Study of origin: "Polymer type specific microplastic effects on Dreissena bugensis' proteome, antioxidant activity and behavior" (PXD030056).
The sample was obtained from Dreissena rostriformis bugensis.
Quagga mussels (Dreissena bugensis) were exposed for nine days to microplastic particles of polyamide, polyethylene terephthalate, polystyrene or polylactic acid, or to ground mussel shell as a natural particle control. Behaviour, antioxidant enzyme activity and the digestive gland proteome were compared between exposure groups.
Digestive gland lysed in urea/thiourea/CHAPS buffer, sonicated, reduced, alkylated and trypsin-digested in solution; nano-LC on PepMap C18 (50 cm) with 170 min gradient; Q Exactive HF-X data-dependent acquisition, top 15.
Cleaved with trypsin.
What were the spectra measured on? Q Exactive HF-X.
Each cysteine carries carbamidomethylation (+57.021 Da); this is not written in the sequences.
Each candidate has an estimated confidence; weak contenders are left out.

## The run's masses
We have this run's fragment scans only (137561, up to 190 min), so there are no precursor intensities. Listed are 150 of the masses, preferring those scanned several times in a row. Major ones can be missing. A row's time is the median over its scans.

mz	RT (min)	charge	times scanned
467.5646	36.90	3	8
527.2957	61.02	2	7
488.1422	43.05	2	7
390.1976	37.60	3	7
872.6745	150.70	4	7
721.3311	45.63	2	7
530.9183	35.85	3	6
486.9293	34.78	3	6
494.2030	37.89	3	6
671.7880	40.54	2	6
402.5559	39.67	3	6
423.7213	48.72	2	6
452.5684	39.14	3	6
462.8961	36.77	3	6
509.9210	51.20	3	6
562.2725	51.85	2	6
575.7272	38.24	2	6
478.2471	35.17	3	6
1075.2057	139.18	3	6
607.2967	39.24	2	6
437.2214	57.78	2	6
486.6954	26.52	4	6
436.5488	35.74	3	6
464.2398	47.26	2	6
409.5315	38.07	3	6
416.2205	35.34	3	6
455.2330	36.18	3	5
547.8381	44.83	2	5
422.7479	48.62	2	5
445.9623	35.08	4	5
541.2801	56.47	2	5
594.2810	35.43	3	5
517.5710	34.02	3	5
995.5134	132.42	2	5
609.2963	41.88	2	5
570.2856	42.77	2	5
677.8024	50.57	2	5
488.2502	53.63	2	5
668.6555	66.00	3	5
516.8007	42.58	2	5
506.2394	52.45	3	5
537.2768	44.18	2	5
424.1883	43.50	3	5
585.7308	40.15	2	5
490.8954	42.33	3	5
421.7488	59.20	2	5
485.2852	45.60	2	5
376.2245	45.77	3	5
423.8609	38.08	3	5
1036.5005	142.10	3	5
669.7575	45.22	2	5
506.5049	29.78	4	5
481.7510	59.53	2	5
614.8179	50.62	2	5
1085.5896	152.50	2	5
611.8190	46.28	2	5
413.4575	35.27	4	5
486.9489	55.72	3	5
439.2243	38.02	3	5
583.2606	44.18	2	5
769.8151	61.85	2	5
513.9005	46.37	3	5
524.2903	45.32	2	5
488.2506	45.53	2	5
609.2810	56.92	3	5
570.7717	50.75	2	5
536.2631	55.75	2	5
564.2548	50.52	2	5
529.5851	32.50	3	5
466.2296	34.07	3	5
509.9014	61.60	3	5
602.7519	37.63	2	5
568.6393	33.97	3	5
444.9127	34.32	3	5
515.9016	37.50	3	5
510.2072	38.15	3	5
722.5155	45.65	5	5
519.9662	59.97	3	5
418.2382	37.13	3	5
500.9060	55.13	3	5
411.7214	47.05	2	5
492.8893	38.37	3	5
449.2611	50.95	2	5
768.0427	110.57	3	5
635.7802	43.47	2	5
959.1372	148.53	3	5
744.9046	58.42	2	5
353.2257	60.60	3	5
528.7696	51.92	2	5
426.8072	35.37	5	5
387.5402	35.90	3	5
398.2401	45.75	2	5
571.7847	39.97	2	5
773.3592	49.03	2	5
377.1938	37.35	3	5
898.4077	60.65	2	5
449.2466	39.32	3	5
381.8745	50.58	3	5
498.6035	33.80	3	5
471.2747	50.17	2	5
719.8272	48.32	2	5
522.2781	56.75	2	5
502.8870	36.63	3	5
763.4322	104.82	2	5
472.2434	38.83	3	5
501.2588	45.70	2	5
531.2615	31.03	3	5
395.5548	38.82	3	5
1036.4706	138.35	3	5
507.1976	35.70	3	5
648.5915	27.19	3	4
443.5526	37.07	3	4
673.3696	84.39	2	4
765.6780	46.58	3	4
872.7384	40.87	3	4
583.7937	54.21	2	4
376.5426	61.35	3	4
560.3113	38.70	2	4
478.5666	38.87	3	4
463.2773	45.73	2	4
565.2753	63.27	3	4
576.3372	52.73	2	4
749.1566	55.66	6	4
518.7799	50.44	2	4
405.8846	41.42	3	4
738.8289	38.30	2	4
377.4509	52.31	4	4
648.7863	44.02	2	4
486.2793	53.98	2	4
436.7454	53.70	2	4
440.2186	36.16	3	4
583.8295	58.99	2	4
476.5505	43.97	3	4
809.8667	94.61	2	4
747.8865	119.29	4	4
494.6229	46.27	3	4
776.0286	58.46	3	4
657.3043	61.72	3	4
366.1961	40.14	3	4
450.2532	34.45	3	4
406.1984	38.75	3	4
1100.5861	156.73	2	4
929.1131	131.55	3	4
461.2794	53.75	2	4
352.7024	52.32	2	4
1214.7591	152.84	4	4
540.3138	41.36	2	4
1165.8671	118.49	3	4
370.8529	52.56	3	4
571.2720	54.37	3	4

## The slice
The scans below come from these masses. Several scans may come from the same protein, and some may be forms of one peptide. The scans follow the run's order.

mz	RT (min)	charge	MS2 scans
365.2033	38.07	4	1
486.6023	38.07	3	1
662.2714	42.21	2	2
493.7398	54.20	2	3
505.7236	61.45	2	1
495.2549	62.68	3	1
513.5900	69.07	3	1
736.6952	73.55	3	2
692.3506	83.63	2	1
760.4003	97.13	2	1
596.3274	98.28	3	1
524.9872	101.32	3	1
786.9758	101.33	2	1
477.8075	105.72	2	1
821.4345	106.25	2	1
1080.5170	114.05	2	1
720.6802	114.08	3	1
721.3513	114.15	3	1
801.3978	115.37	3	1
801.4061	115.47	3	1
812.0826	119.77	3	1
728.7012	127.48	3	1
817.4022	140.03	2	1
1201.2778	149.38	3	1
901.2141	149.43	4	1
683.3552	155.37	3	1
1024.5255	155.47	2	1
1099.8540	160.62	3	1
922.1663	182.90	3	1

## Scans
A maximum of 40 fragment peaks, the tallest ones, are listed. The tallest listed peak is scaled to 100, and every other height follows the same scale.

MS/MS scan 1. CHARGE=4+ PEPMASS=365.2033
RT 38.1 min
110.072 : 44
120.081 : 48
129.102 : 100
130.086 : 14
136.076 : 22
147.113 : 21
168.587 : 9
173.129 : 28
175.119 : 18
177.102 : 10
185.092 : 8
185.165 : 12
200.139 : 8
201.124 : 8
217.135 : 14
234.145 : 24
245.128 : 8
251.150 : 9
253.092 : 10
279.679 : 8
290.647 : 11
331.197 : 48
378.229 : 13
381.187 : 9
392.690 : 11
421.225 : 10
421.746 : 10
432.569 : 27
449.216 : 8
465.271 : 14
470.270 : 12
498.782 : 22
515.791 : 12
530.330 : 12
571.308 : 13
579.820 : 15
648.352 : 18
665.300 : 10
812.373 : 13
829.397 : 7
What it could be:
- KDHPFGFVAKPSK	very high, 99%
Protein: UBC core domain-containing protein (DPMN_023623, A0A9D4LL28, Dreissena polymorpha)
Peaks accounted for:
* 129.102 = y1-H2O+
* 331.197 = y3+
* 120.081 = immonium F
* 110.072 = immonium H
* 234.145 = y2+
* 147.113 = y1+
* 130.086 = y1-NH3+
* 812.373 = b7-NH3+
* 530.330 = y5+
* 665.300 = b6-NH3+
* 381.187 = b3+
* 449.216 = internal-PFGF
* 829.397 = b7+

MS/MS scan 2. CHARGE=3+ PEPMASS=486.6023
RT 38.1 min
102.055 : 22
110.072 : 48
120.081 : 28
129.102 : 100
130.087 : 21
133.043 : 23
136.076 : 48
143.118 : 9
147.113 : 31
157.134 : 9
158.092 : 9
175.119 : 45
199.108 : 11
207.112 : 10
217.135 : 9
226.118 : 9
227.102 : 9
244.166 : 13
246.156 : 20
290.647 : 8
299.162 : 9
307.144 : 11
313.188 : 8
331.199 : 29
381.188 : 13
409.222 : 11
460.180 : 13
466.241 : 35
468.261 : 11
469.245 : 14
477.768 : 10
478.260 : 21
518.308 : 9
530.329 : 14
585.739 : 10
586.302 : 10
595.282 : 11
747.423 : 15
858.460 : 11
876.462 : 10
The same neutral mass as scan 1, in a different charge state and at about the same time. The peaks in common include scan 1's b3+, y1+, y3+ and y5+.
What it could be:
- KDHPFGFVAKPSK	high, 90%
Protein: UBC core domain-containing protein (DPMN_023623, A0A9D4LL28, Dreissena polymorpha)
Peaks accounted for:
* 129.102 = y1-H2O+
* 110.072 = immonium H
* 147.113 = y1+
* 331.199 = y3+
* 120.081 = immonium F
* 130.087 = y1-NH3+
* 530.329 = y5+
* 381.188 = b3+
* 227.102 = b2-NH3+
* 226.118 = b2-H2O+
* 313.188 = y3-H2O+

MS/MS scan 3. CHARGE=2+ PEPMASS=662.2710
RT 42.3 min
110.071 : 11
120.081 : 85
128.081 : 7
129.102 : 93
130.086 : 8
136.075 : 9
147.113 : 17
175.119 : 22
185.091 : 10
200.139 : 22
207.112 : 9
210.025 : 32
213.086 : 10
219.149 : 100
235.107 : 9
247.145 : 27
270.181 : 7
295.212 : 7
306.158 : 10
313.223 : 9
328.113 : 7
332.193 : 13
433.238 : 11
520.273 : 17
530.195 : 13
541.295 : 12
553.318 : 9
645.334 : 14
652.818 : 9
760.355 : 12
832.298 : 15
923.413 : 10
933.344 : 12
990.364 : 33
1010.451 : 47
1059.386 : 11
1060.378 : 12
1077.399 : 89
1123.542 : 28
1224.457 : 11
What it could be: unassigned

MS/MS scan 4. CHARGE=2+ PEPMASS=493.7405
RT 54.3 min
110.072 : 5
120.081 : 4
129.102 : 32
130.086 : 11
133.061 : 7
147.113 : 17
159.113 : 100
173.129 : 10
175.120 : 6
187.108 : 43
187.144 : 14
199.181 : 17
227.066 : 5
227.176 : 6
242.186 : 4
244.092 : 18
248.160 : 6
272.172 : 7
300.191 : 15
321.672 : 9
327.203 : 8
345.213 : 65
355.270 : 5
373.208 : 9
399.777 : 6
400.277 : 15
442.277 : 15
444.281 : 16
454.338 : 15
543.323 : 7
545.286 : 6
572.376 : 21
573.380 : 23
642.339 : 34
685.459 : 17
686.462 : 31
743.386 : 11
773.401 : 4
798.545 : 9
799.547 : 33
What it could be:
- DQTPCIPR	high, 90%
Protein: Glucosylceramidase (DPMN_084508, A0A9D3YAW4, Dreissena polymorpha)
Peaks accounted for:
* 642.339 = y5+
* 244.092 = b2+
* 743.386 = y6+
* 321.672 = y5++
* 272.172 = y2+
* 175.120 = y1+
* 545.286 = y4+
* 227.066 = b2-NH3+

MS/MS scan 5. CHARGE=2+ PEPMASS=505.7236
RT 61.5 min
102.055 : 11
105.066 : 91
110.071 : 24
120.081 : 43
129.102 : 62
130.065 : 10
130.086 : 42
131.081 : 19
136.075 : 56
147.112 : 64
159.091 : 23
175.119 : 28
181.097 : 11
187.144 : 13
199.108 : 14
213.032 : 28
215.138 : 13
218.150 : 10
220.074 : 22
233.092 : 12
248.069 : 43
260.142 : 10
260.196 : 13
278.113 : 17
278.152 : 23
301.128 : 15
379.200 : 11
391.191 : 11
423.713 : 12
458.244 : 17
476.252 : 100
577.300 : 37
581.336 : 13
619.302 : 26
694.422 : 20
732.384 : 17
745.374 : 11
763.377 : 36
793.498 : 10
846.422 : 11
What it could be:
- SCWTPTMK	very high, 99%
Protein: SAM-dependent MTase RsmB/NOP-type domain-containing protein (DPMN_175301, A0A9D4IH51, Dreissena polymorpha)
Peaks accounted for:
* 476.252 = y4+
* 147.112 = y1+
* 129.102 = y1-H2O+
* 248.069 = b2+
* 130.086 = y1-NH3+
* 577.300 = y5+
* 763.377 = y6+
* 159.091 = immonium W
* 278.152 = y2+
* 220.074 = a2+
* 458.244 = y4-H2O+
* 199.108 = internal-TP
* 379.200 = y3+
* 745.374 = y6-H2O+
* 181.097 = internal-TP-H2O
* 260.142 = y2-H2O+

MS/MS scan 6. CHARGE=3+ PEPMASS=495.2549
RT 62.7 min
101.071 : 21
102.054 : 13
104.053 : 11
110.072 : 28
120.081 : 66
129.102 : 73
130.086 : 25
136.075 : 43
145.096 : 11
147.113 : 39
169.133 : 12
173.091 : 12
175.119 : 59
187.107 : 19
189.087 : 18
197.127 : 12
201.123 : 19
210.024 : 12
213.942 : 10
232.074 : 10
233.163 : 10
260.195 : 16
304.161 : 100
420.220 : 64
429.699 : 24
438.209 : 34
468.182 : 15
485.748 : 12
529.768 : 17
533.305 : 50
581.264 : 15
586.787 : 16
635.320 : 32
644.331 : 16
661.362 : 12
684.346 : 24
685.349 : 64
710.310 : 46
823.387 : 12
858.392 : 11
What it could be:
- SENHIEIQLGTSR	very high, 99%
Protein: Kyphoscoliosis peptidase (DPMN_105986, A0A9D4QHZ4, Dreissena polymorpha)
Peaks accounted for:
* 420.220 = y4+
* 175.119 = y1+
* 533.305 = y5+
* 710.310 = b6+
* 110.072 = immonium H
* 101.071 = immonium Q
* 189.087 = a2+
* 644.331 = y6-NH3+
* 468.182 = b4+
* 581.264 = b5+
* 102.054 = immonium E
* 661.362 = y6+
* 823.387 = b7+

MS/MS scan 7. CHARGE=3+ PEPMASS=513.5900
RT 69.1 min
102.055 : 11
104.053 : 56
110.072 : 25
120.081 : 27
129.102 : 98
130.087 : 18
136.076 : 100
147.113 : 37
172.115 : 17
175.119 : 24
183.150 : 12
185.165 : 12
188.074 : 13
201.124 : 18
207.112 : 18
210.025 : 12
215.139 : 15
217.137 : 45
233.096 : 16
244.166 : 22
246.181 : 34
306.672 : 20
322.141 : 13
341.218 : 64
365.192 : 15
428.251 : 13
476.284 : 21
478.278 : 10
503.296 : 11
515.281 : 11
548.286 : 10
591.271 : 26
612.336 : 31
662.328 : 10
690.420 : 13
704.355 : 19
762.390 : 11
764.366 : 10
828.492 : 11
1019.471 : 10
What it could be:
- MLFKEDYPSSPPK	very high, 99%
Protein: UBC core domain-containing protein (DPMN_023623, A0A9D4LL28, Dreissena polymorpha)
Peaks accounted for:
* 136.076 = immonium Y
* 129.102 = y1-H2O+
* 341.218 = y3+
* 104.053 = immonium M
* 217.137 = a2+
* 147.113 = y1+
* 612.336 = y6+
* 120.081 = immonium F
* 244.166 = y2+
* 306.672 = y6++
* 704.355 = y12++
* 130.087 = y1-NH3+
* 428.251 = y4+
* 102.055 = immonium E
* 515.281 = y5+
* 764.366 = b6+
* 1019.471 = y9+

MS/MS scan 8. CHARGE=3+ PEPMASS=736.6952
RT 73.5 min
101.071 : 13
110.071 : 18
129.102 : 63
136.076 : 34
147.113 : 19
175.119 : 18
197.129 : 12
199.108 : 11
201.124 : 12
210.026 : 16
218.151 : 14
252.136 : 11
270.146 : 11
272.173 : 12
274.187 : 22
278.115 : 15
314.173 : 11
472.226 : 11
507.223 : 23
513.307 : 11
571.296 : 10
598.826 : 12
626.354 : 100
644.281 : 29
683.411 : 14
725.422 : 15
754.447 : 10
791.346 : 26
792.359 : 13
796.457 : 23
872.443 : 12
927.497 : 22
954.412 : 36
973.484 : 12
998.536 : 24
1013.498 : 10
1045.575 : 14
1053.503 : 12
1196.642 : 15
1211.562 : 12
What it could be:
- KALEALGAQDGTVYFHCEAK	very high, 99%
Protein: SAM-dependent MTase RsmB/NOP-type domain-containing protein (DPMN_175301, A0A9D4IH51, Dreissena polymorpha)
Peaks accounted for:
* 129.102 = y1-H2O+
* 954.412 = y7+
* 136.076 = immonium Y
* 644.281 = y5+
* 791.346 = y6+
* 507.223 = y4+
* 147.113 = y1+
* 110.071 = immonium H
* 683.411 = b7+
* 218.151 = y2+
* 101.071 = immonium Q
* 201.124 = y2-NH3+
* 1211.562 = y10+
* 1053.503 = y8+
* 314.173 = internal-ALE
* 513.307 = b5+
* 754.447 = b8+
Probable second peptide in the scan: YNPTAMAVPPSTPK, 2+, precursor 737.37. Ions: b2+ 278.115, y6+ 626.354, y7+ 725.422, y8+ 796.457, y9+ 927.497, y10+ 998.536, y12+ 1196.642

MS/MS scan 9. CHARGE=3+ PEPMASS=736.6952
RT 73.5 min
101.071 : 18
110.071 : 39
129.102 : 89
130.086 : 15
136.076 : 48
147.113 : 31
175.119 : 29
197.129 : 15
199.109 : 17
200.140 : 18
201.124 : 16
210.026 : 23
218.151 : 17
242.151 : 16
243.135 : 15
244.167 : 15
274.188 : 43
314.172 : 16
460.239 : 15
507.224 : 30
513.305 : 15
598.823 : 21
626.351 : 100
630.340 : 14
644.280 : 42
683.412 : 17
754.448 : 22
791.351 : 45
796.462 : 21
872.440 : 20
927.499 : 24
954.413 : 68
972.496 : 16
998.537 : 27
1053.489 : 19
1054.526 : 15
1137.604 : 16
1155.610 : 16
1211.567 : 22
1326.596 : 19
Same precursor as scan 8 and at about the same time. Recurring here: that scan's y1+, y2+, y4+, y5+, y6+, y7+, y8+ and y10+.
What it could be:
- KALEALGAQDGTVYFHCEAK	very high, 99%
Protein: SAM-dependent MTase RsmB/NOP-type domain-containing protein (DPMN_175301, A0A9D4IH51, Dreissena polymorpha)
Peaks accounted for:
* 129.102 = y1-H2O+
* 954.413 = y7+
* 136.076 = immonium Y
* 791.351 = y6+
* 644.280 = y5+
* 110.071 = immonium H
* 147.113 = y1+
* 507.224 = y4+
* 754.448 = b8+
* 1211.567 = y10+
* 1326.596 = y11+
* 1053.489 = y8+
* 200.140 = b2+
* 101.071 = immonium Q
* 218.151 = y2+
* 683.412 = b7+
* 1137.604 = b12-H2O+
* 314.172 = internal-ALE
* 201.124 = y2-NH3+
* 1155.610 = b12+
* 242.151 = internal-ALG
* 513.305 = b5+
* 243.135 = internal-LE
* 130.086 = y1-NH3+
Probable second peptide in the scan: YNPTAMAVPPSTPK, 2+, precursor 737.37. Ions: y2+ 244.167, y6+ 626.351, y8+ 796.462, y9+ 927.499, y10+ 998.537

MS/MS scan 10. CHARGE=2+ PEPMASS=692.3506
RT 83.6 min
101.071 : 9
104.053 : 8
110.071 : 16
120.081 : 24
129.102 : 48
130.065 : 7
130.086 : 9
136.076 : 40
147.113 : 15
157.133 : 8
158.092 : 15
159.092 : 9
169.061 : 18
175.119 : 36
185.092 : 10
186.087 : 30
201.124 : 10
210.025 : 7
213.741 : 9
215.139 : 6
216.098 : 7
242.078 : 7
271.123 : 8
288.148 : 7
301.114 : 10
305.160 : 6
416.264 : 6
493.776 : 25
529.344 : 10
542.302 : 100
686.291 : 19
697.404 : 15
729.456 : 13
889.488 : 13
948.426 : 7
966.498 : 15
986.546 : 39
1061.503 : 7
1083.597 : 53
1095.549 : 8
What it could be:
- NADPPCSILLQR	high, 90%
Protein: SAM-dependent MTase RsmB/NOP-type domain-containing protein (DPMN_175301, A0A9D4IH51, Dreissena polymorpha)
Peaks accounted for:
* 542.302 = y9++
* 1083.597 = y9+
* 986.546 = y8+
* 175.119 = y1+
* 186.087 = b2+
* 493.776 = y8++
* 169.061 = b2-NH3+
* 158.092 = a2+
* 889.488 = y7+
* 729.456 = y6+
* 529.344 = y4+
* 301.114 = b3+
* 201.124 = internal-SI
* 101.071 = immonium Q
* 416.264 = y3+

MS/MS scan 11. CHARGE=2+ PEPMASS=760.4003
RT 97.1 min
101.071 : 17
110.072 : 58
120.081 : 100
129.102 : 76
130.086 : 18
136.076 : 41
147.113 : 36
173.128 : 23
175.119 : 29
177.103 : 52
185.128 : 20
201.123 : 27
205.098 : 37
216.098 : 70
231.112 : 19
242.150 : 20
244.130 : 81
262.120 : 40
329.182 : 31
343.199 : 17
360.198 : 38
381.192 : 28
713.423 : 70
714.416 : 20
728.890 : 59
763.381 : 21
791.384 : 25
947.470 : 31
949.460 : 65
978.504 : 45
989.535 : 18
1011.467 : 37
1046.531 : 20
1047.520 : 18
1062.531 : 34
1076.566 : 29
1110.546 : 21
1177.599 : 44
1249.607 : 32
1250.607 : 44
What it could be:
- SGVVTSFEPQVELK	high, 90%
Protein: Kyphoscoliosis peptidase (DPMN_105986, A0A9D4QHZ4, Dreissena polymorpha)
Peaks accounted for:
* 120.081 = immonium F
* 244.130 = b3+
* 129.102 = y1-H2O+
* 713.423 = y6+
* 1177.599 = y10+
* 147.113 = y1+
* 1076.566 = y9+
* 130.086 = y1-NH3+
* 989.535 = y8+
* 101.071 = immonium Q
* 343.199 = b4+

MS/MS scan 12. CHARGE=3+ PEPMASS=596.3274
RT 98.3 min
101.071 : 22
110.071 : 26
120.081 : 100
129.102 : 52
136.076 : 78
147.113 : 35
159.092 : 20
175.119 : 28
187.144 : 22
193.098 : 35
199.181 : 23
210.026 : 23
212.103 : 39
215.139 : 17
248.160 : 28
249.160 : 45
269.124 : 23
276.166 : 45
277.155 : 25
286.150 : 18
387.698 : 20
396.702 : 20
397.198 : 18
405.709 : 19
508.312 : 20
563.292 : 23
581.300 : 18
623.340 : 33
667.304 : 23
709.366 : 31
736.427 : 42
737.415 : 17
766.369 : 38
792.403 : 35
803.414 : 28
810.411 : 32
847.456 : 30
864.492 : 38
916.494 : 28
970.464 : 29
What it could be:
- ERPPTQTLQIDFLTK	very high, 99%
Protein: Dynactin subunit 6 (DPMN_122315, A0A9D4GSB2, Dreissena polymorpha)
Peaks accounted for:
* 120.081 = immonium F
* 129.102 = y1-H2O+
* 736.427 = y6+
* 864.492 = y7+
* 147.113 = y1+
* 792.403 = b7-H2O+
* 623.340 = y5+
* 810.411 = b7+
* 709.366 = b6+
* 847.456 = y7-NH3+
* 248.160 = y2+
* 563.292 = b5-H2O+
* 269.124 = b2-NH3+
* 187.144 = internal-TL-CO
* 101.071 = immonium Q
* 508.312 = y4+
* 396.702 = b7-H2O++
* 405.709 = b7++
* 581.300 = b5+
* 286.150 = b2+
* 397.198 = b7-NH3++
* 215.139 = internal-TL

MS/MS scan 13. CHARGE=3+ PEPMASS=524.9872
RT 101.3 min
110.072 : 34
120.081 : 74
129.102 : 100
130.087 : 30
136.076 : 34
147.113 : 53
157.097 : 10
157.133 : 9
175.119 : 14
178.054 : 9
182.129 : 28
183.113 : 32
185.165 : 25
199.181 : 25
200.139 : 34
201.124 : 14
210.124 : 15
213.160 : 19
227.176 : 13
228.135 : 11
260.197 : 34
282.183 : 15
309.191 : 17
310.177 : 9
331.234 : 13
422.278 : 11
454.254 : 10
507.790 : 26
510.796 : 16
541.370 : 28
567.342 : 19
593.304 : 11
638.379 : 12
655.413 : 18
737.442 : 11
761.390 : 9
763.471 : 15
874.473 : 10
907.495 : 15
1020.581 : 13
What it could be:
- QVVIILDHNPIALK	very high, 99%
Protein: Kyphoscoliosis peptidase (DPMN_105986, A0A9D4QHZ4, Dreissena polymorpha)
Peaks accounted for:
* 129.102 = y1-H2O+
* 147.113 = y1+
* 260.197 = y2+
* 110.072 = immonium H
* 200.139 = a2+
* 130.087 = y1-NH3+
* 541.370 = y5+
* 507.790 = b9-H2O++
* 185.165 = internal-VI-CO
* 199.181 = internal-II-CO
* 213.160 = internal-VI
* 567.342 = y10++
* 655.413 = y6+
* 309.191 = b3-H2O+
* 510.796 = y9++
* 763.471 = b7-H2O+
* 282.183 = internal-PIA
* 907.495 = y8+
* 210.124 = b2-H2O+
* 331.234 = y3+
* 227.176 = internal-II
* 1020.581 = y9+
* 228.135 = b2+
* 422.278 = b4-H2O+
* 454.254 = y8++
* 310.177 = b3-NH3+

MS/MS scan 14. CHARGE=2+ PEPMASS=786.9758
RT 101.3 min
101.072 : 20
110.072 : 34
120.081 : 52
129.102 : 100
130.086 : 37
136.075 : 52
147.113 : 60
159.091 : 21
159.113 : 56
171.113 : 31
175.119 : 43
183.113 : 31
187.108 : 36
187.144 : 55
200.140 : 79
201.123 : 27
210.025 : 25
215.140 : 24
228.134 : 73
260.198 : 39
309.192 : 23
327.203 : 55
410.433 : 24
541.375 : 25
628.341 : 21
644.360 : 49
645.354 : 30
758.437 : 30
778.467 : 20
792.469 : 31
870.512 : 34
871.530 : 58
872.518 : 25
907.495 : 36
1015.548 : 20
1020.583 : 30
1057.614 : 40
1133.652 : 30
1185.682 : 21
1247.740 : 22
Same neutral mass as scan 13, at another charge and at about the same time. Recurring here: that scan's b2+, y1+, y2+, y5+, y8+ and y9+.
What it could be:
- QVVIILDHNPIALK	very high, 99%
Protein: Kyphoscoliosis peptidase (DPMN_105986, A0A9D4QHZ4, Dreissena polymorpha)
Peaks accounted for:
* 129.102 = y1-H2O+
* 200.140 = a2+
* 228.134 = b2+
* 147.113 = y1+
* 327.203 = b3+
* 260.198 = y2+
* 130.086 = y1-NH3+
* 907.495 = y8+
* 110.072 = immonium H
* 792.469 = y7+
* 1020.583 = y9+
* 1133.652 = y10+
* 541.375 = y5+
* 309.192 = b3-H2O+
* 101.072 = a1+
* 778.467 = precursor-NH3++
* 1015.548 = b9-NH3+

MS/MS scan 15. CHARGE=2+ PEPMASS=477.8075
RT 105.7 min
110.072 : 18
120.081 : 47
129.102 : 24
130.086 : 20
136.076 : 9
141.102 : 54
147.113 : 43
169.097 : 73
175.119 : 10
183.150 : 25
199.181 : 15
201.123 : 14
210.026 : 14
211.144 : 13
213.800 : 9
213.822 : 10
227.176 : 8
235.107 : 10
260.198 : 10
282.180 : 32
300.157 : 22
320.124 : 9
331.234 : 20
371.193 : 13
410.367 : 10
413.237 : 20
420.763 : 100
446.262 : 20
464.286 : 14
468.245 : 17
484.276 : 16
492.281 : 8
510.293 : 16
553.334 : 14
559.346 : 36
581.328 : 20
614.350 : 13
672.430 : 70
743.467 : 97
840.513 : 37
What it could be:
- IPAILDAIK at M+1	very high, 99%
Protein: Glucosylceramidase (DPMN_084508, A0A9D3YAW4, Dreissena polymorpha)
Peaks accounted for:
* 420.763 = y8++
* 743.467 = y7+
* 169.097 = internal-PA
* 672.430 = y6+
* 141.102 = internal-PA-CO
* 147.113 = y1+
* 840.513 = y8+
* 559.346 = y5+
* 282.180 = b3+
* 183.150 = a2+
* 129.102 = y1-H2O+
* 300.157 = internal-LDA
* 413.237 = internal-AILD
* 331.234 = y3+
* 446.262 = y4+
* 130.086 = y1-NH3+
* 581.328 = internal-PAILDA
* 510.293 = internal-PAILD
* 199.181 = internal-IL-CO
* 211.144 = b2+
* 260.198 = y2+
* 227.176 = internal-IL

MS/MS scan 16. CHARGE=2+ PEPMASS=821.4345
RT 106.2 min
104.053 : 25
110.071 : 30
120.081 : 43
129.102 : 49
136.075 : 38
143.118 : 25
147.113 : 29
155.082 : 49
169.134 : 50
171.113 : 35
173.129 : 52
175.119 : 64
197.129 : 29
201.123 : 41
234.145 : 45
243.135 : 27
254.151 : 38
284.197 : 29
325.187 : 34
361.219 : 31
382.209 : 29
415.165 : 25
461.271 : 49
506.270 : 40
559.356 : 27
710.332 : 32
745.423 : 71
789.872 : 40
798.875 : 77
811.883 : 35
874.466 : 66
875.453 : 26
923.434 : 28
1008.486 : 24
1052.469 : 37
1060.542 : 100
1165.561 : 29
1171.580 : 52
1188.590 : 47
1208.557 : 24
What it could be:
- SLGPVQWEGNINLSK	very high, 99%
Protein: Kyphoscoliosis peptidase (DPMN_105986, A0A9D4QHZ4, Dreissena polymorpha)
Peaks accounted for:
* 1060.542 = y9+
* 745.423 = y7+
* 874.466 = y8+
* 173.129 = a2+
* 1171.580 = y10-NH3+
* 461.271 = y4+
* 129.102 = y1-H2O+
* 1188.590 = y10+
* 234.145 = y2+
* 201.123 = b2+
* 254.151 = internal-GPV
* 325.187 = internal-PVQ
* 382.209 = internal-GPVQ
* 147.113 = y1+

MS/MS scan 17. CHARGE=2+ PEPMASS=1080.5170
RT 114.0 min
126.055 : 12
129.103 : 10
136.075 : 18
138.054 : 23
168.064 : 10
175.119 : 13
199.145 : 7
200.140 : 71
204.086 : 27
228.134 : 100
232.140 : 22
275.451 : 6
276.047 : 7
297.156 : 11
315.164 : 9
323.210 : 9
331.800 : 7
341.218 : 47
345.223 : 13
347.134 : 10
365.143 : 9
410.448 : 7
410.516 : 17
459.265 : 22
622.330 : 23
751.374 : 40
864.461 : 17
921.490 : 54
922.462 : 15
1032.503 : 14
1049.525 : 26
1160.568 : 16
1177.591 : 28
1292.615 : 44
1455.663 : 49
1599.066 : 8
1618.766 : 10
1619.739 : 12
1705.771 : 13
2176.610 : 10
What it could be:
- NLINSYYDQQGIEYNLGR	very high, 99%
Protein: Glucosylceramidase (DPMN_084508, A0A9D3YAW4, Dreissena polymorpha)
Peaks accounted for:
* 228.134 = b2+
* 200.140 = a2+
* 921.490 = y8+
* 1455.663 = y12+
* 341.218 = b3+
* 1292.615 = y11+
* 751.374 = y6+
* 1177.591 = y10+
* 1049.525 = y9+
* 622.330 = y5+
* 459.265 = y4+
* 232.140 = y2+
* 136.075 = immonium Y
* 864.461 = y7+
* 1160.568 = y10-NH3+
* 1032.503 = y9-NH3+
* 345.223 = y3+
* 175.119 = y1+
* 1705.771 = y14+
* 297.156 = internal-INS-H2O
* 1618.766 = y13+
* 347.134 = internal-NSY-H2O
* 323.210 = b3-H2O+
* 365.143 = internal-NSY
* 315.164 = internal-INS

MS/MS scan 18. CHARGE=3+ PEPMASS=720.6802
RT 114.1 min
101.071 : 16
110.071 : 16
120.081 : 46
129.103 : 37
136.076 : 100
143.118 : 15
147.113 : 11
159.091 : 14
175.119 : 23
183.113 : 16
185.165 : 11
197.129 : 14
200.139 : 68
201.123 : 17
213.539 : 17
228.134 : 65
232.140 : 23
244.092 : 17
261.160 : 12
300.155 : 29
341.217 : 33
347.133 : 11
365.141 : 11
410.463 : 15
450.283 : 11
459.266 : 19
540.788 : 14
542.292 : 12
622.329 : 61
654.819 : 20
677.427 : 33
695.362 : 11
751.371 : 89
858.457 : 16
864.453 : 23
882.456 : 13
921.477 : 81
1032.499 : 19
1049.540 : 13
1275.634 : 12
The same neutral mass as scan 17, at another charge and at about the same time. Shared peaks include that scan's y1+, y2+, y4+, y5+, y6+, y7+, y8+ and y9+.
What it could be:
- NLINSYYDQQGIEYNLGR	very high, 99%
Protein: Glucosylceramidase (DPMN_084508, A0A9D3YAW4, Dreissena polymorpha)
Peaks accounted for:
* 136.076 = immonium Y
* 751.371 = y6+
* 921.477 = y8+
* 200.139 = a2+
* 228.134 = b2+
* 622.329 = y5+
* 341.217 = b3+
* 300.155 = internal-GIE
* 232.140 = y2+
* 864.453 = y7+
* 175.119 = y1+
* 459.266 = y4+
* 1032.499 = y9-NH3+
* 244.092 = internal-DQ
* 101.071 = immonium Q
* 1049.540 = y9+
* 542.292 = b5+

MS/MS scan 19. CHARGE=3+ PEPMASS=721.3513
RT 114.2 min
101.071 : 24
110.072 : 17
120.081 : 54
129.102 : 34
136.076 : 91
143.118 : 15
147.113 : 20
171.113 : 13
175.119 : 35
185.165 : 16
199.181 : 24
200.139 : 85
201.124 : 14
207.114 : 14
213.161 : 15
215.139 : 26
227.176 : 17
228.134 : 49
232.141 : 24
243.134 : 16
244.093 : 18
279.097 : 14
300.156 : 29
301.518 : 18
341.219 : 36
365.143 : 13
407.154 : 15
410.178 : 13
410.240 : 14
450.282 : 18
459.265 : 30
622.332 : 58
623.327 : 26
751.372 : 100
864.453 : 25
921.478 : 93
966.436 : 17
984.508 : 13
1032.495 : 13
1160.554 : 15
What it could be:
- NLINSYYDQQGIEYNLGR at M+2	very high, 98%
Protein: Glucosylceramidase (DPMN_084508, A0A9D3YAW4, Dreissena polymorpha)
Peaks accounted for:
* 751.372 = y6+
* 921.478 = y8+
* 136.076 = immonium Y
* 200.139 = a2+
* 622.332 = y5+
* 228.134 = b2+
* 341.219 = b3+
* 175.119 = y1+
* 459.265 = y4+
* 300.156 = internal-GIE
* 215.139 = internal-IE-CO
* 864.453 = y7+
* 232.141 = y2+
* 101.071 = immonium Q
* 199.181 = internal-LI-CO
* 244.093 = internal-DQ
* 227.176 = internal-LI
* 243.134 = internal-IE
* 407.154 = internal-YDQ
* 143.118 = internal-GI-CO
* 279.097 = internal-YD
* 365.143 = internal-NSY
* 171.113 = internal-GI

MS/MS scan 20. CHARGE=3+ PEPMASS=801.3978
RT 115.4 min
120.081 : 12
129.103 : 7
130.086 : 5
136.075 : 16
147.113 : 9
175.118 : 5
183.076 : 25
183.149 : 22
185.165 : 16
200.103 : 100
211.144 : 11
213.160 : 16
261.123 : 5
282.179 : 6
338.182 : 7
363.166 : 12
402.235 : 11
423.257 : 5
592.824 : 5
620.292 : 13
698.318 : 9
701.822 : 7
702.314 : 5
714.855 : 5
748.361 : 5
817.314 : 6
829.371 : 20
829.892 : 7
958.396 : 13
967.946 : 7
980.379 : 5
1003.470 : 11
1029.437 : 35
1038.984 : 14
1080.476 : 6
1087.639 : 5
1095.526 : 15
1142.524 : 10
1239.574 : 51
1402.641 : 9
What it could be:
- VILAANYGGDEDRYATLLEYR	high, 90%
Protein: Kyphoscoliosis peptidase (DPMN_105986, A0A9D4QHZ4, Dreissena polymorpha)
Peaks accounted for:
* 213.160 = b2+
* 185.165 = a2+
* 136.075 = immonium Y
* 1095.526 = y19++
* 1038.984 = y18++
* 1003.470 = y17++
* 967.946 = y16++
* 338.182 = y2+
* 592.824 = y9++
* 714.855 = y11++
* 175.118 = y1+

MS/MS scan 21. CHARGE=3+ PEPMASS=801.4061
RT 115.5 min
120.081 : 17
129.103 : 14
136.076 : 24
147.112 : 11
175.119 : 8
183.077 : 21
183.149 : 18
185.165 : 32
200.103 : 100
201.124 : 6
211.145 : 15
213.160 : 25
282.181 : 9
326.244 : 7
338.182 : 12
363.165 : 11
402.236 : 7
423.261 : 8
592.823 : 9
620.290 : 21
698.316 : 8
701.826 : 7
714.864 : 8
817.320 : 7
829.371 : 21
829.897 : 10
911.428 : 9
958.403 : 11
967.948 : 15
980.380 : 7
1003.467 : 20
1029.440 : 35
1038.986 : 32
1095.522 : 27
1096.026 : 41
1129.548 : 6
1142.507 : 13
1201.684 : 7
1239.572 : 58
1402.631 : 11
Same precursor as scan 20 and at about the same time. The peaks in common include scan 20's y1+, y2+, y9++, y11++, y16++, y17++, y18++ and y19++.
What it could be:
- VILAANYGGDEDRYATLLEYR	high, 90%
Protein: Kyphoscoliosis peptidase (DPMN_105986, A0A9D4QHZ4, Dreissena polymorpha)
Peaks accounted for:
* 1096.026 = y19++ isotope
* 1038.986 = y18++
* 185.165 = a2+
* 1095.522 = y19++
* 213.160 = b2+
* 136.076 = immonium Y
* 1003.467 = y17++
* 967.948 = y16++
* 338.182 = y2+
* 592.823 = y9++
* 175.119 = y1+
* 714.864 = y11++
* 326.244 = b3+

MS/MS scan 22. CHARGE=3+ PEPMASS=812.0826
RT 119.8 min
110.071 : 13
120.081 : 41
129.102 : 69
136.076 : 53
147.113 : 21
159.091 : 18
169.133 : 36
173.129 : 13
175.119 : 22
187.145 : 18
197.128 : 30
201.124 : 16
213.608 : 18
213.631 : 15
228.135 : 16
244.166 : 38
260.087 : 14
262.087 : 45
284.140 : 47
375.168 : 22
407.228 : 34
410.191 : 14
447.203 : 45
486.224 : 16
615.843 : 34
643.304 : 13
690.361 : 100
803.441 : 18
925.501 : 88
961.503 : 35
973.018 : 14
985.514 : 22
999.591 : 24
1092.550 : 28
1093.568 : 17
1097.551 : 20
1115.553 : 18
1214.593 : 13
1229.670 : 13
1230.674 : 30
What it could be:
- LKGVELEDGSSVQMSAIPWYPK	high, 90%
Protein: SAM-dependent MTase RsmB/NOP-type domain-containing protein (DPMN_175301, A0A9D4IH51, Dreissena polymorpha)
Peaks accounted for:
* 690.361 = y5+
* 129.102 = y1-H2O+
* 136.076 = immonium Y
* 447.203 = internal-PWY
* 244.166 = y2+
* 961.503 = y8+
* 407.228 = y3+
* 1092.550 = y9+
* 147.113 = y1+
* 1097.551 = b11-H2O+
* 803.441 = y6+
* 1115.553 = b11+
* 159.091 = immonium W
* 260.087 = internal-DGS

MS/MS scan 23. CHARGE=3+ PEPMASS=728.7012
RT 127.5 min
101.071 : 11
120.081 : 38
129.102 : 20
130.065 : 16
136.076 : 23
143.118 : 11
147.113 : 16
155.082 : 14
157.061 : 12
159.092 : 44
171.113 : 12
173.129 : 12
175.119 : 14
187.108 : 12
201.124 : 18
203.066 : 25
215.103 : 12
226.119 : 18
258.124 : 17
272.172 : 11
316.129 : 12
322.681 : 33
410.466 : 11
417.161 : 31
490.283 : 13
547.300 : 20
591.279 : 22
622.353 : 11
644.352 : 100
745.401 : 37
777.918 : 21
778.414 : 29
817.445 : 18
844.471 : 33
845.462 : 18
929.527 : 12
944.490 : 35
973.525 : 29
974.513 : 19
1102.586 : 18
What it could be:
- SDVDVNPQNIETHLSQFIK	high, 90%
Protein: SAM-dependent MTase RsmB/NOP-type domain-containing protein (DPMN_175301, A0A9D4IH51, Dreissena polymorpha)
Peaks accounted for:
* 120.081 = immonium F
* 417.161 = b4+
* 778.414 = y13++ isotope
* 203.066 = b2+
* 777.918 = y13++
* 129.102 = y1-H2O+
* 1102.586 = y9+
* 147.113 = y1+
* 101.071 = immonium Q
* 622.353 = y5+

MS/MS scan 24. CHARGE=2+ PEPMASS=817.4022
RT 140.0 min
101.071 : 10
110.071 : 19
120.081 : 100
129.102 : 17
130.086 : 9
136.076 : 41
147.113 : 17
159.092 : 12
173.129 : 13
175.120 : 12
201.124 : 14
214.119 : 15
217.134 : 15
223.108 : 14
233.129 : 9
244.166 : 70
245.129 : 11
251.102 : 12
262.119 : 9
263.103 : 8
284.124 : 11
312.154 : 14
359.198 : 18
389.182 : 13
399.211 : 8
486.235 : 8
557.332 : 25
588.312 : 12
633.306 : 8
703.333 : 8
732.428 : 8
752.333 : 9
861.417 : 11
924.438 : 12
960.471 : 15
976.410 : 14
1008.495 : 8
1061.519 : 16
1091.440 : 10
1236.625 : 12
What it could be:
- YSFNENFFLIDPK	very high, 99%
Protein: Kyphoscoliosis peptidase (DPMN_105986, A0A9D4QHZ4, Dreissena polymorpha)
Peaks accounted for:
* 120.081 = immonium F
* 244.166 = y2+
* 136.076 = immonium Y
* 147.113 = y1+
* 129.102 = y1-H2O+
* 223.108 = a2+
* 251.102 = b2+
* 1236.625 = y10+
* 130.086 = y1-NH3+
* 262.119 = internal-FN
* 732.428 = y6+

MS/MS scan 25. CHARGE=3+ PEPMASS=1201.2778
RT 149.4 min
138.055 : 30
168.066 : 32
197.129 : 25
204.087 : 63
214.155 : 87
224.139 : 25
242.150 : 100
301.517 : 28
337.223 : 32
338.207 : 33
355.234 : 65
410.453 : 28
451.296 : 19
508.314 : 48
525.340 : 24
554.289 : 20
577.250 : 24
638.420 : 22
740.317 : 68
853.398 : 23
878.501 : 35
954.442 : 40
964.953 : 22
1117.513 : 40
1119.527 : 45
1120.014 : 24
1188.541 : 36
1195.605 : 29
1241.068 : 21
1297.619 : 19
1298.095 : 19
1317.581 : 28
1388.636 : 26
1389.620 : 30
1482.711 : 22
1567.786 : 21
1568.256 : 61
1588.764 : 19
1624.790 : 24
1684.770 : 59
What it could be:
- QILLGIQELLNEPNVKDPAQAEAYTIYCQNR	very high, 99%
Protein: UBC core domain-containing protein (DPMN_023623, A0A9D4LL28, Dreissena polymorpha)
Peaks accounted for:
* 242.150 = b2+
* 214.155 = a2+
* 740.317 = y5+
* 355.234 = b3+
* 1684.770 = y14+
* 508.314 = b5-NH3+
* 1119.527 = y19++
* 954.442 = y7+
* 1117.513 = y8+
* 1188.541 = y9+
* 878.501 = b8-NH3+
* 338.207 = b3-NH3+
* 337.223 = b3-H2O+
* 1195.605 = precursor-NH3+++
* 1317.581 = y10+
* 1388.636 = y11+
* 224.139 = b2-H2O+
* 577.250 = y4+
* 525.340 = b5+
* 853.398 = y6+
* 638.420 = b6+
* 1482.711 = y25++
* 1567.786 = y27++
* 1241.068 = y21++
* 554.289 = internal-PNVKD
* 451.296 = b4-NH3+
* 1297.619 = y22++

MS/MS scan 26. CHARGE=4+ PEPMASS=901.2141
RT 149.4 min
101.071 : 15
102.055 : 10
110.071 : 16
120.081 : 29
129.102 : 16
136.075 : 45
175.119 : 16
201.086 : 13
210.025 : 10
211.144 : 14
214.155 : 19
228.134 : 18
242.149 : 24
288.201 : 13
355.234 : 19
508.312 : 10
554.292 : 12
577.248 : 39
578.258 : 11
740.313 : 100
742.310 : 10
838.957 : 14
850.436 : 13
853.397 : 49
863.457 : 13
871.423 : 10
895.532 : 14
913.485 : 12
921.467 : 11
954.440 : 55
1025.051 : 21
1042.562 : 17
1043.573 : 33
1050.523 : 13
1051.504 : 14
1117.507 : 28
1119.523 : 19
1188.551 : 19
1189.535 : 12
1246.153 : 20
Same neutral mass as scan 25, at another charge and at about the same time. The peaks in common include scan 25's b3+, y4+, y5+, y6+, y7+, y8+, y9+ and y19++.
What it could be:
- QILLGIQELLNEPNVKDPAQAEAYTIYCQNR	high, 90%
Protein: UBC core domain-containing protein (DPMN_023623, A0A9D4LL28, Dreissena polymorpha)
Peaks accounted for:
* 740.313 = y5+
* 954.440 = y7+
* 853.397 = y6+
* 136.075 = immonium Y
* 577.248 = y4+
* 1043.573 = b19++
* 1117.507 = y8+
* 242.149 = b2+
* 355.234 = b3+
* 1188.551 = y9+
* 214.155 = a2+
* 1119.523 = y19++
* 228.134 = internal-LN
* 175.119 = y1+
* 101.071 = a1+
* 895.532 = b8+
* 201.086 = internal-AE
* 554.292 = internal-PNVKD
* 508.312 = b5-NH3+
* 102.055 = immonium E

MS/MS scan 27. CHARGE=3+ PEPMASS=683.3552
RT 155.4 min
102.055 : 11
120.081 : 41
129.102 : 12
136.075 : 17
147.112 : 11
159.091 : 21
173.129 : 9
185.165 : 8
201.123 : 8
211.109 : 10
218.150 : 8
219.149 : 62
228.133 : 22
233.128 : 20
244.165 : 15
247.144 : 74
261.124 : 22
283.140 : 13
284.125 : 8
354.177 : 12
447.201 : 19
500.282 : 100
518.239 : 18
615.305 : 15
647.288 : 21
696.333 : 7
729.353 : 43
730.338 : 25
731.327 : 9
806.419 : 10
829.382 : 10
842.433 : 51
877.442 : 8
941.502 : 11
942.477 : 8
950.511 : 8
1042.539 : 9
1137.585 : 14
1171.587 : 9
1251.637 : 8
What it could be:
- VFLPYWAETVLNDPNAAK	very high, 99%
Protein: Glucosylceramidase (DPMN_084508, A0A9D3YAW4, Dreissena polymorpha)
Peaks accounted for:
* 500.282 = y5+
* 247.144 = b2+
* 219.149 = a2+
* 842.433 = y8+
* 729.353 = y7+
* 120.081 = immonium F
* 228.133 = internal-LN
* 261.124 = internal-PY
* 159.091 = immonium W
* 233.128 = internal-PY-CO
* 447.201 = internal-PYW
* 518.239 = internal-PYWA
* 136.075 = immonium Y
* 615.305 = y6+
* 283.140 = internal-PNA
* 129.102 = y1-H2O+
* 354.177 = internal-PNAA
* 147.112 = y1+
* 941.502 = y9+
* 102.055 = immonium E
* 806.419 = b6+
* 1042.539 = y10+
* 1171.587 = y11+
* 218.150 = y2+
* 201.123 = y2-NH3+

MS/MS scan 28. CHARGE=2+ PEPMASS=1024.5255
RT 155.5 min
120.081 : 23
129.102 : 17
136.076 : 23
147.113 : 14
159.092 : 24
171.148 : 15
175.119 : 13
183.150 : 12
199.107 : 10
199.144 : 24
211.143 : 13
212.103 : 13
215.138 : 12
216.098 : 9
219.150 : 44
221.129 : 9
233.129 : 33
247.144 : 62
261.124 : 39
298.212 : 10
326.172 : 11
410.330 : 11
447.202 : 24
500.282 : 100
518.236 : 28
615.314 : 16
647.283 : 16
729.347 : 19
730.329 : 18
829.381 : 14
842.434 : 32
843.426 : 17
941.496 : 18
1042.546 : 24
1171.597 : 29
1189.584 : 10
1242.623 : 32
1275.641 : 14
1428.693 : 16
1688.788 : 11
Same neutral mass as scan 27, in a different charge state and at about the same time. The peaks in common include that scan's y1+, y5+, y6+, y7+, y8+, y9+, y10+ and y11+.
What it could be:
- VFLPYWAETVLNDPNAAK	very high, 99%
Protein: Glucosylceramidase (DPMN_084508, A0A9D3YAW4, Dreissena polymorpha)
Peaks accounted for:
* 500.282 = y5+
* 247.144 = b2+
* 219.150 = a2+
* 261.124 = internal-PY
* 233.129 = internal-PY-CO
* 1242.623 = y12+
* 842.434 = y8+
* 1171.597 = y11+
* 518.236 = internal-PYWA
* 447.202 = internal-PYW
* 159.092 = immonium W
* 1042.546 = y10+
* 136.076 = immonium Y
* 120.081 = immonium F
* 729.347 = y7+
* 941.496 = y9+
* 129.102 = y1-H2O+
* 1428.693 = y13+
* 647.283 = internal-PYWAE
* 615.314 = y6+
* 147.113 = y1+
* 211.143 = internal-LP
* 212.103 = internal-PN
* 183.150 = internal-LP-CO

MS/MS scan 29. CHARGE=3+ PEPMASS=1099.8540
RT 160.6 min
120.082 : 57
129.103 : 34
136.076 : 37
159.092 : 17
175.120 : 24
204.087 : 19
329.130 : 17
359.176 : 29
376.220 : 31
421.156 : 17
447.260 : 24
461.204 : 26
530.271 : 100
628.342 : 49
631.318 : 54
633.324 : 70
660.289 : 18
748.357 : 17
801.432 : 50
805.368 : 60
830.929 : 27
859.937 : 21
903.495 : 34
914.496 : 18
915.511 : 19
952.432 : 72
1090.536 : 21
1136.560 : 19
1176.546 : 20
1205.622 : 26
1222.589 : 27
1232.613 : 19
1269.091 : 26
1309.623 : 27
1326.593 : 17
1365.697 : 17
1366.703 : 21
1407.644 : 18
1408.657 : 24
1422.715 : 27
What it could be:
- VVCPYPPCSSLMWGPGPGFYQLGLTPGNSR at M+3	high, 90%
Protein: Kyphoscoliosis peptidase (DPMN_105986, A0A9D4QHZ4, Dreissena polymorpha)
Peaks accounted for:
* 530.271 = y5+
* 120.082 = immonium F
* 631.318 = y6+
* 801.432 = y8+
* 136.076 = immonium Y
* 359.176 = b3+
* 830.929 = y16++
* 1205.622 = y11+
* 175.120 = y1+
* 159.092 = immonium W
* 421.156 = internal-CPY

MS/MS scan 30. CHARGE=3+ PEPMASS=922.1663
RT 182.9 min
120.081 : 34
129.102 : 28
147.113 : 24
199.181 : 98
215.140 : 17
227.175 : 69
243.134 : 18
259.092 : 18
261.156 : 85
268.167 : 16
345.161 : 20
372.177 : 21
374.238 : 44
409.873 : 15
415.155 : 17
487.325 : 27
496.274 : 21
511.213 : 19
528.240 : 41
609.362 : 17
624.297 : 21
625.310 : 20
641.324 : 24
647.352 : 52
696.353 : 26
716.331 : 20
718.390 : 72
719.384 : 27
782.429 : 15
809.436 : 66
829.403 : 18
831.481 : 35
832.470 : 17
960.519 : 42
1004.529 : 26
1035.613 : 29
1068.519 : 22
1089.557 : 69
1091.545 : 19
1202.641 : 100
What it could be:
- IIAEDGPIIIGENNIIEELACIINK	very high, 99%
Protein: Dynactin subunit 6 (DPMN_122315, A0A9D4GSB2, Dreissena polymorpha)
Peaks accounted for:
* 1202.641 = y10+
* 199.181 = a2+
* 261.156 = y2+
* 718.390 = y6+
* 227.175 = b2+
* 1089.557 = y9+
* 809.436 = b8+
* 647.352 = y5+
* 374.238 = y3+
* 960.519 = y8+
* 831.481 = y7+
* 1035.613 = b10+
* 129.102 = y1-H2O+
* 487.325 = y4+
* 696.353 = b7+
* 147.113 = y1+
* 372.177 = internal-IEE
* 345.161 = internal-LAC
* 243.134 = internal-IE
* 259.092 = internal-EE
* 415.155 = internal-GENN
* 215.140 = internal-IE-CO
* 268.167 = internal-GPI

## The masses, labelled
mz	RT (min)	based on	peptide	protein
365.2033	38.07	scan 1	KDHPFGFVAKPSK	UBC core domain-containing protein (A0A9D4LL28)
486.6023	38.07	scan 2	KDHPFGFVAKPSK	UBC core domain-containing protein (A0A9D4LL28)
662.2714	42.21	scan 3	unassigned	-
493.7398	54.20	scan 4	DQTPCIPR	Glucosylceramidase (A0A9D3YAW4)
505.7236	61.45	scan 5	SCWTPTMK	SAM-dependent MTase RsmB/NOP-type domain-containing protein (A0A9D4IH51)
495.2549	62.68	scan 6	SENHIEIQLGTSR	Kyphoscoliosis peptidase (A0A9D4QHZ4)
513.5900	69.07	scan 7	MLFKEDYPSSPPK	UBC core domain-containing protein (A0A9D4LL28)
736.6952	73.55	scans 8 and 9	KALEALGAQDGTVYFHCEAK	SAM-dependent MTase RsmB/NOP-type domain-containing protein (A0A9D4IH51)
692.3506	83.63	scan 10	NADPPCSILLQR	SAM-dependent MTase RsmB/NOP-type domain-containing protein (A0A9D4IH51)
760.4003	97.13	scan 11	SGVVTSFEPQVELK	Kyphoscoliosis peptidase (A0A9D4QHZ4)
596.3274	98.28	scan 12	ERPPTQTLQIDFLTK	Dynactin subunit 6 (A0A9D4GSB2)
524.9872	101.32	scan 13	QVVIILDHNPIALK	Kyphoscoliosis peptidase (A0A9D4QHZ4)
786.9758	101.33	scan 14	QVVIILDHNPIALK	Kyphoscoliosis peptidase (A0A9D4QHZ4)
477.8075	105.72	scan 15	IPAILDAIK at M+1	Glucosylceramidase (A0A9D3YAW4)
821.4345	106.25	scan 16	SLGPVQWEGNINLSK	Kyphoscoliosis peptidase (A0A9D4QHZ4)
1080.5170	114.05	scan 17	NLINSYYDQQGIEYNLGR	Glucosylceramidase (A0A9D3YAW4)
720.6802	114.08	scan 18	NLINSYYDQQGIEYNLGR	Glucosylceramidase (A0A9D3YAW4)
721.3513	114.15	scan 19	NLINSYYDQQGIEYNLGR at M+2	Glucosylceramidase (A0A9D3YAW4)
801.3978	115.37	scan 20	VILAANYGGDEDRYATLLEYR	Kyphoscoliosis peptidase (A0A9D4QHZ4)
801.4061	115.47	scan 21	VILAANYGGDEDRYATLLEYR	Kyphoscoliosis peptidase (A0A9D4QHZ4)
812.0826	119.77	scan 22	LKGVELEDGSSVQMSAIPWYPK	SAM-dependent MTase RsmB/NOP-type domain-containing protein (A0A9D4IH51)
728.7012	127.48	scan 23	SDVDVNPQNIETHLSQFIK	SAM-dependent MTase RsmB/NOP-type domain-containing protein (A0A9D4IH51)
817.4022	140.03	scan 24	YSFNENFFLIDPK	Kyphoscoliosis peptidase (A0A9D4QHZ4)
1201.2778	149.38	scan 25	QILLGIQELLNEPNVKDPAQAEAYTIYCQNR	UBC core domain-containing protein (A0A9D4LL28)
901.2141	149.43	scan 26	QILLGIQELLNEPNVKDPAQAEAYTIYCQNR	UBC core domain-containing protein (A0A9D4LL28)
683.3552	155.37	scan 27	VFLPYWAETVLNDPNAAK	Glucosylceramidase (A0A9D3YAW4)
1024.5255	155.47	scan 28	VFLPYWAETVLNDPNAAK	Glucosylceramidase (A0A9D3YAW4)
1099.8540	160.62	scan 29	VVCPYPPCSSLMWGPGPGFYQLGLTPGNSR at M+3	Kyphoscoliosis peptidase (A0A9D4QHZ4)
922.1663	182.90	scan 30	IIAEDGPIIIGENNIIEELACIINK	Dynactin subunit 6 (A0A9D4GSB2)

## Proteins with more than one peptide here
- Scans 1, 2, 7, 25 and 26: 3 peptides of UBC core domain-containing protein (DPMN_023623, A0A9D4LL28, Dreissena polymorpha). These scans cover residues 18-30, 62-74 and 111-141 of its 160 residues.
- Scans 4, 15, 17, 18, 19, 27 and 28: 4 peptides of Glucosylceramidase (DPMN_084508, A0A9D3YAW4, Dreissena polymorpha). These scans cover residues 30-37, 133-150, 188-196 and 316-333 of its 532 residues.
- Scans 5, 8, 9, 10, 22 and 23: 5 peptides of SAM-dependent MTase RsmB/NOP-type domain-containing protein (DPMN_175301, A0A9D4IH51, Dreissena polymorpha). These scans cover residues 15-33, 99-120, 505-512, 648-667 and 670-681 of its 722 residues.
- Scans 6, 11, 13, 14, 16, 20, 21, 24 and 29: 7 peptides of Kyphoscoliosis peptidase (DPMN_105986, A0A9D4QHZ4, Dreissena polymorpha). These scans cover residues 319-332, 648-660, 809-838, 970-982, 1099-1127 and 1135-1155 of its 1156 residues.
- Scans 12 and 30: 2 peptides of Dynactin subunit 6 (DPMN_122315, A0A9D4GSB2, Dreissena polymorpha). These scans cover residues 42-66 and 153-167 of its 187 residues.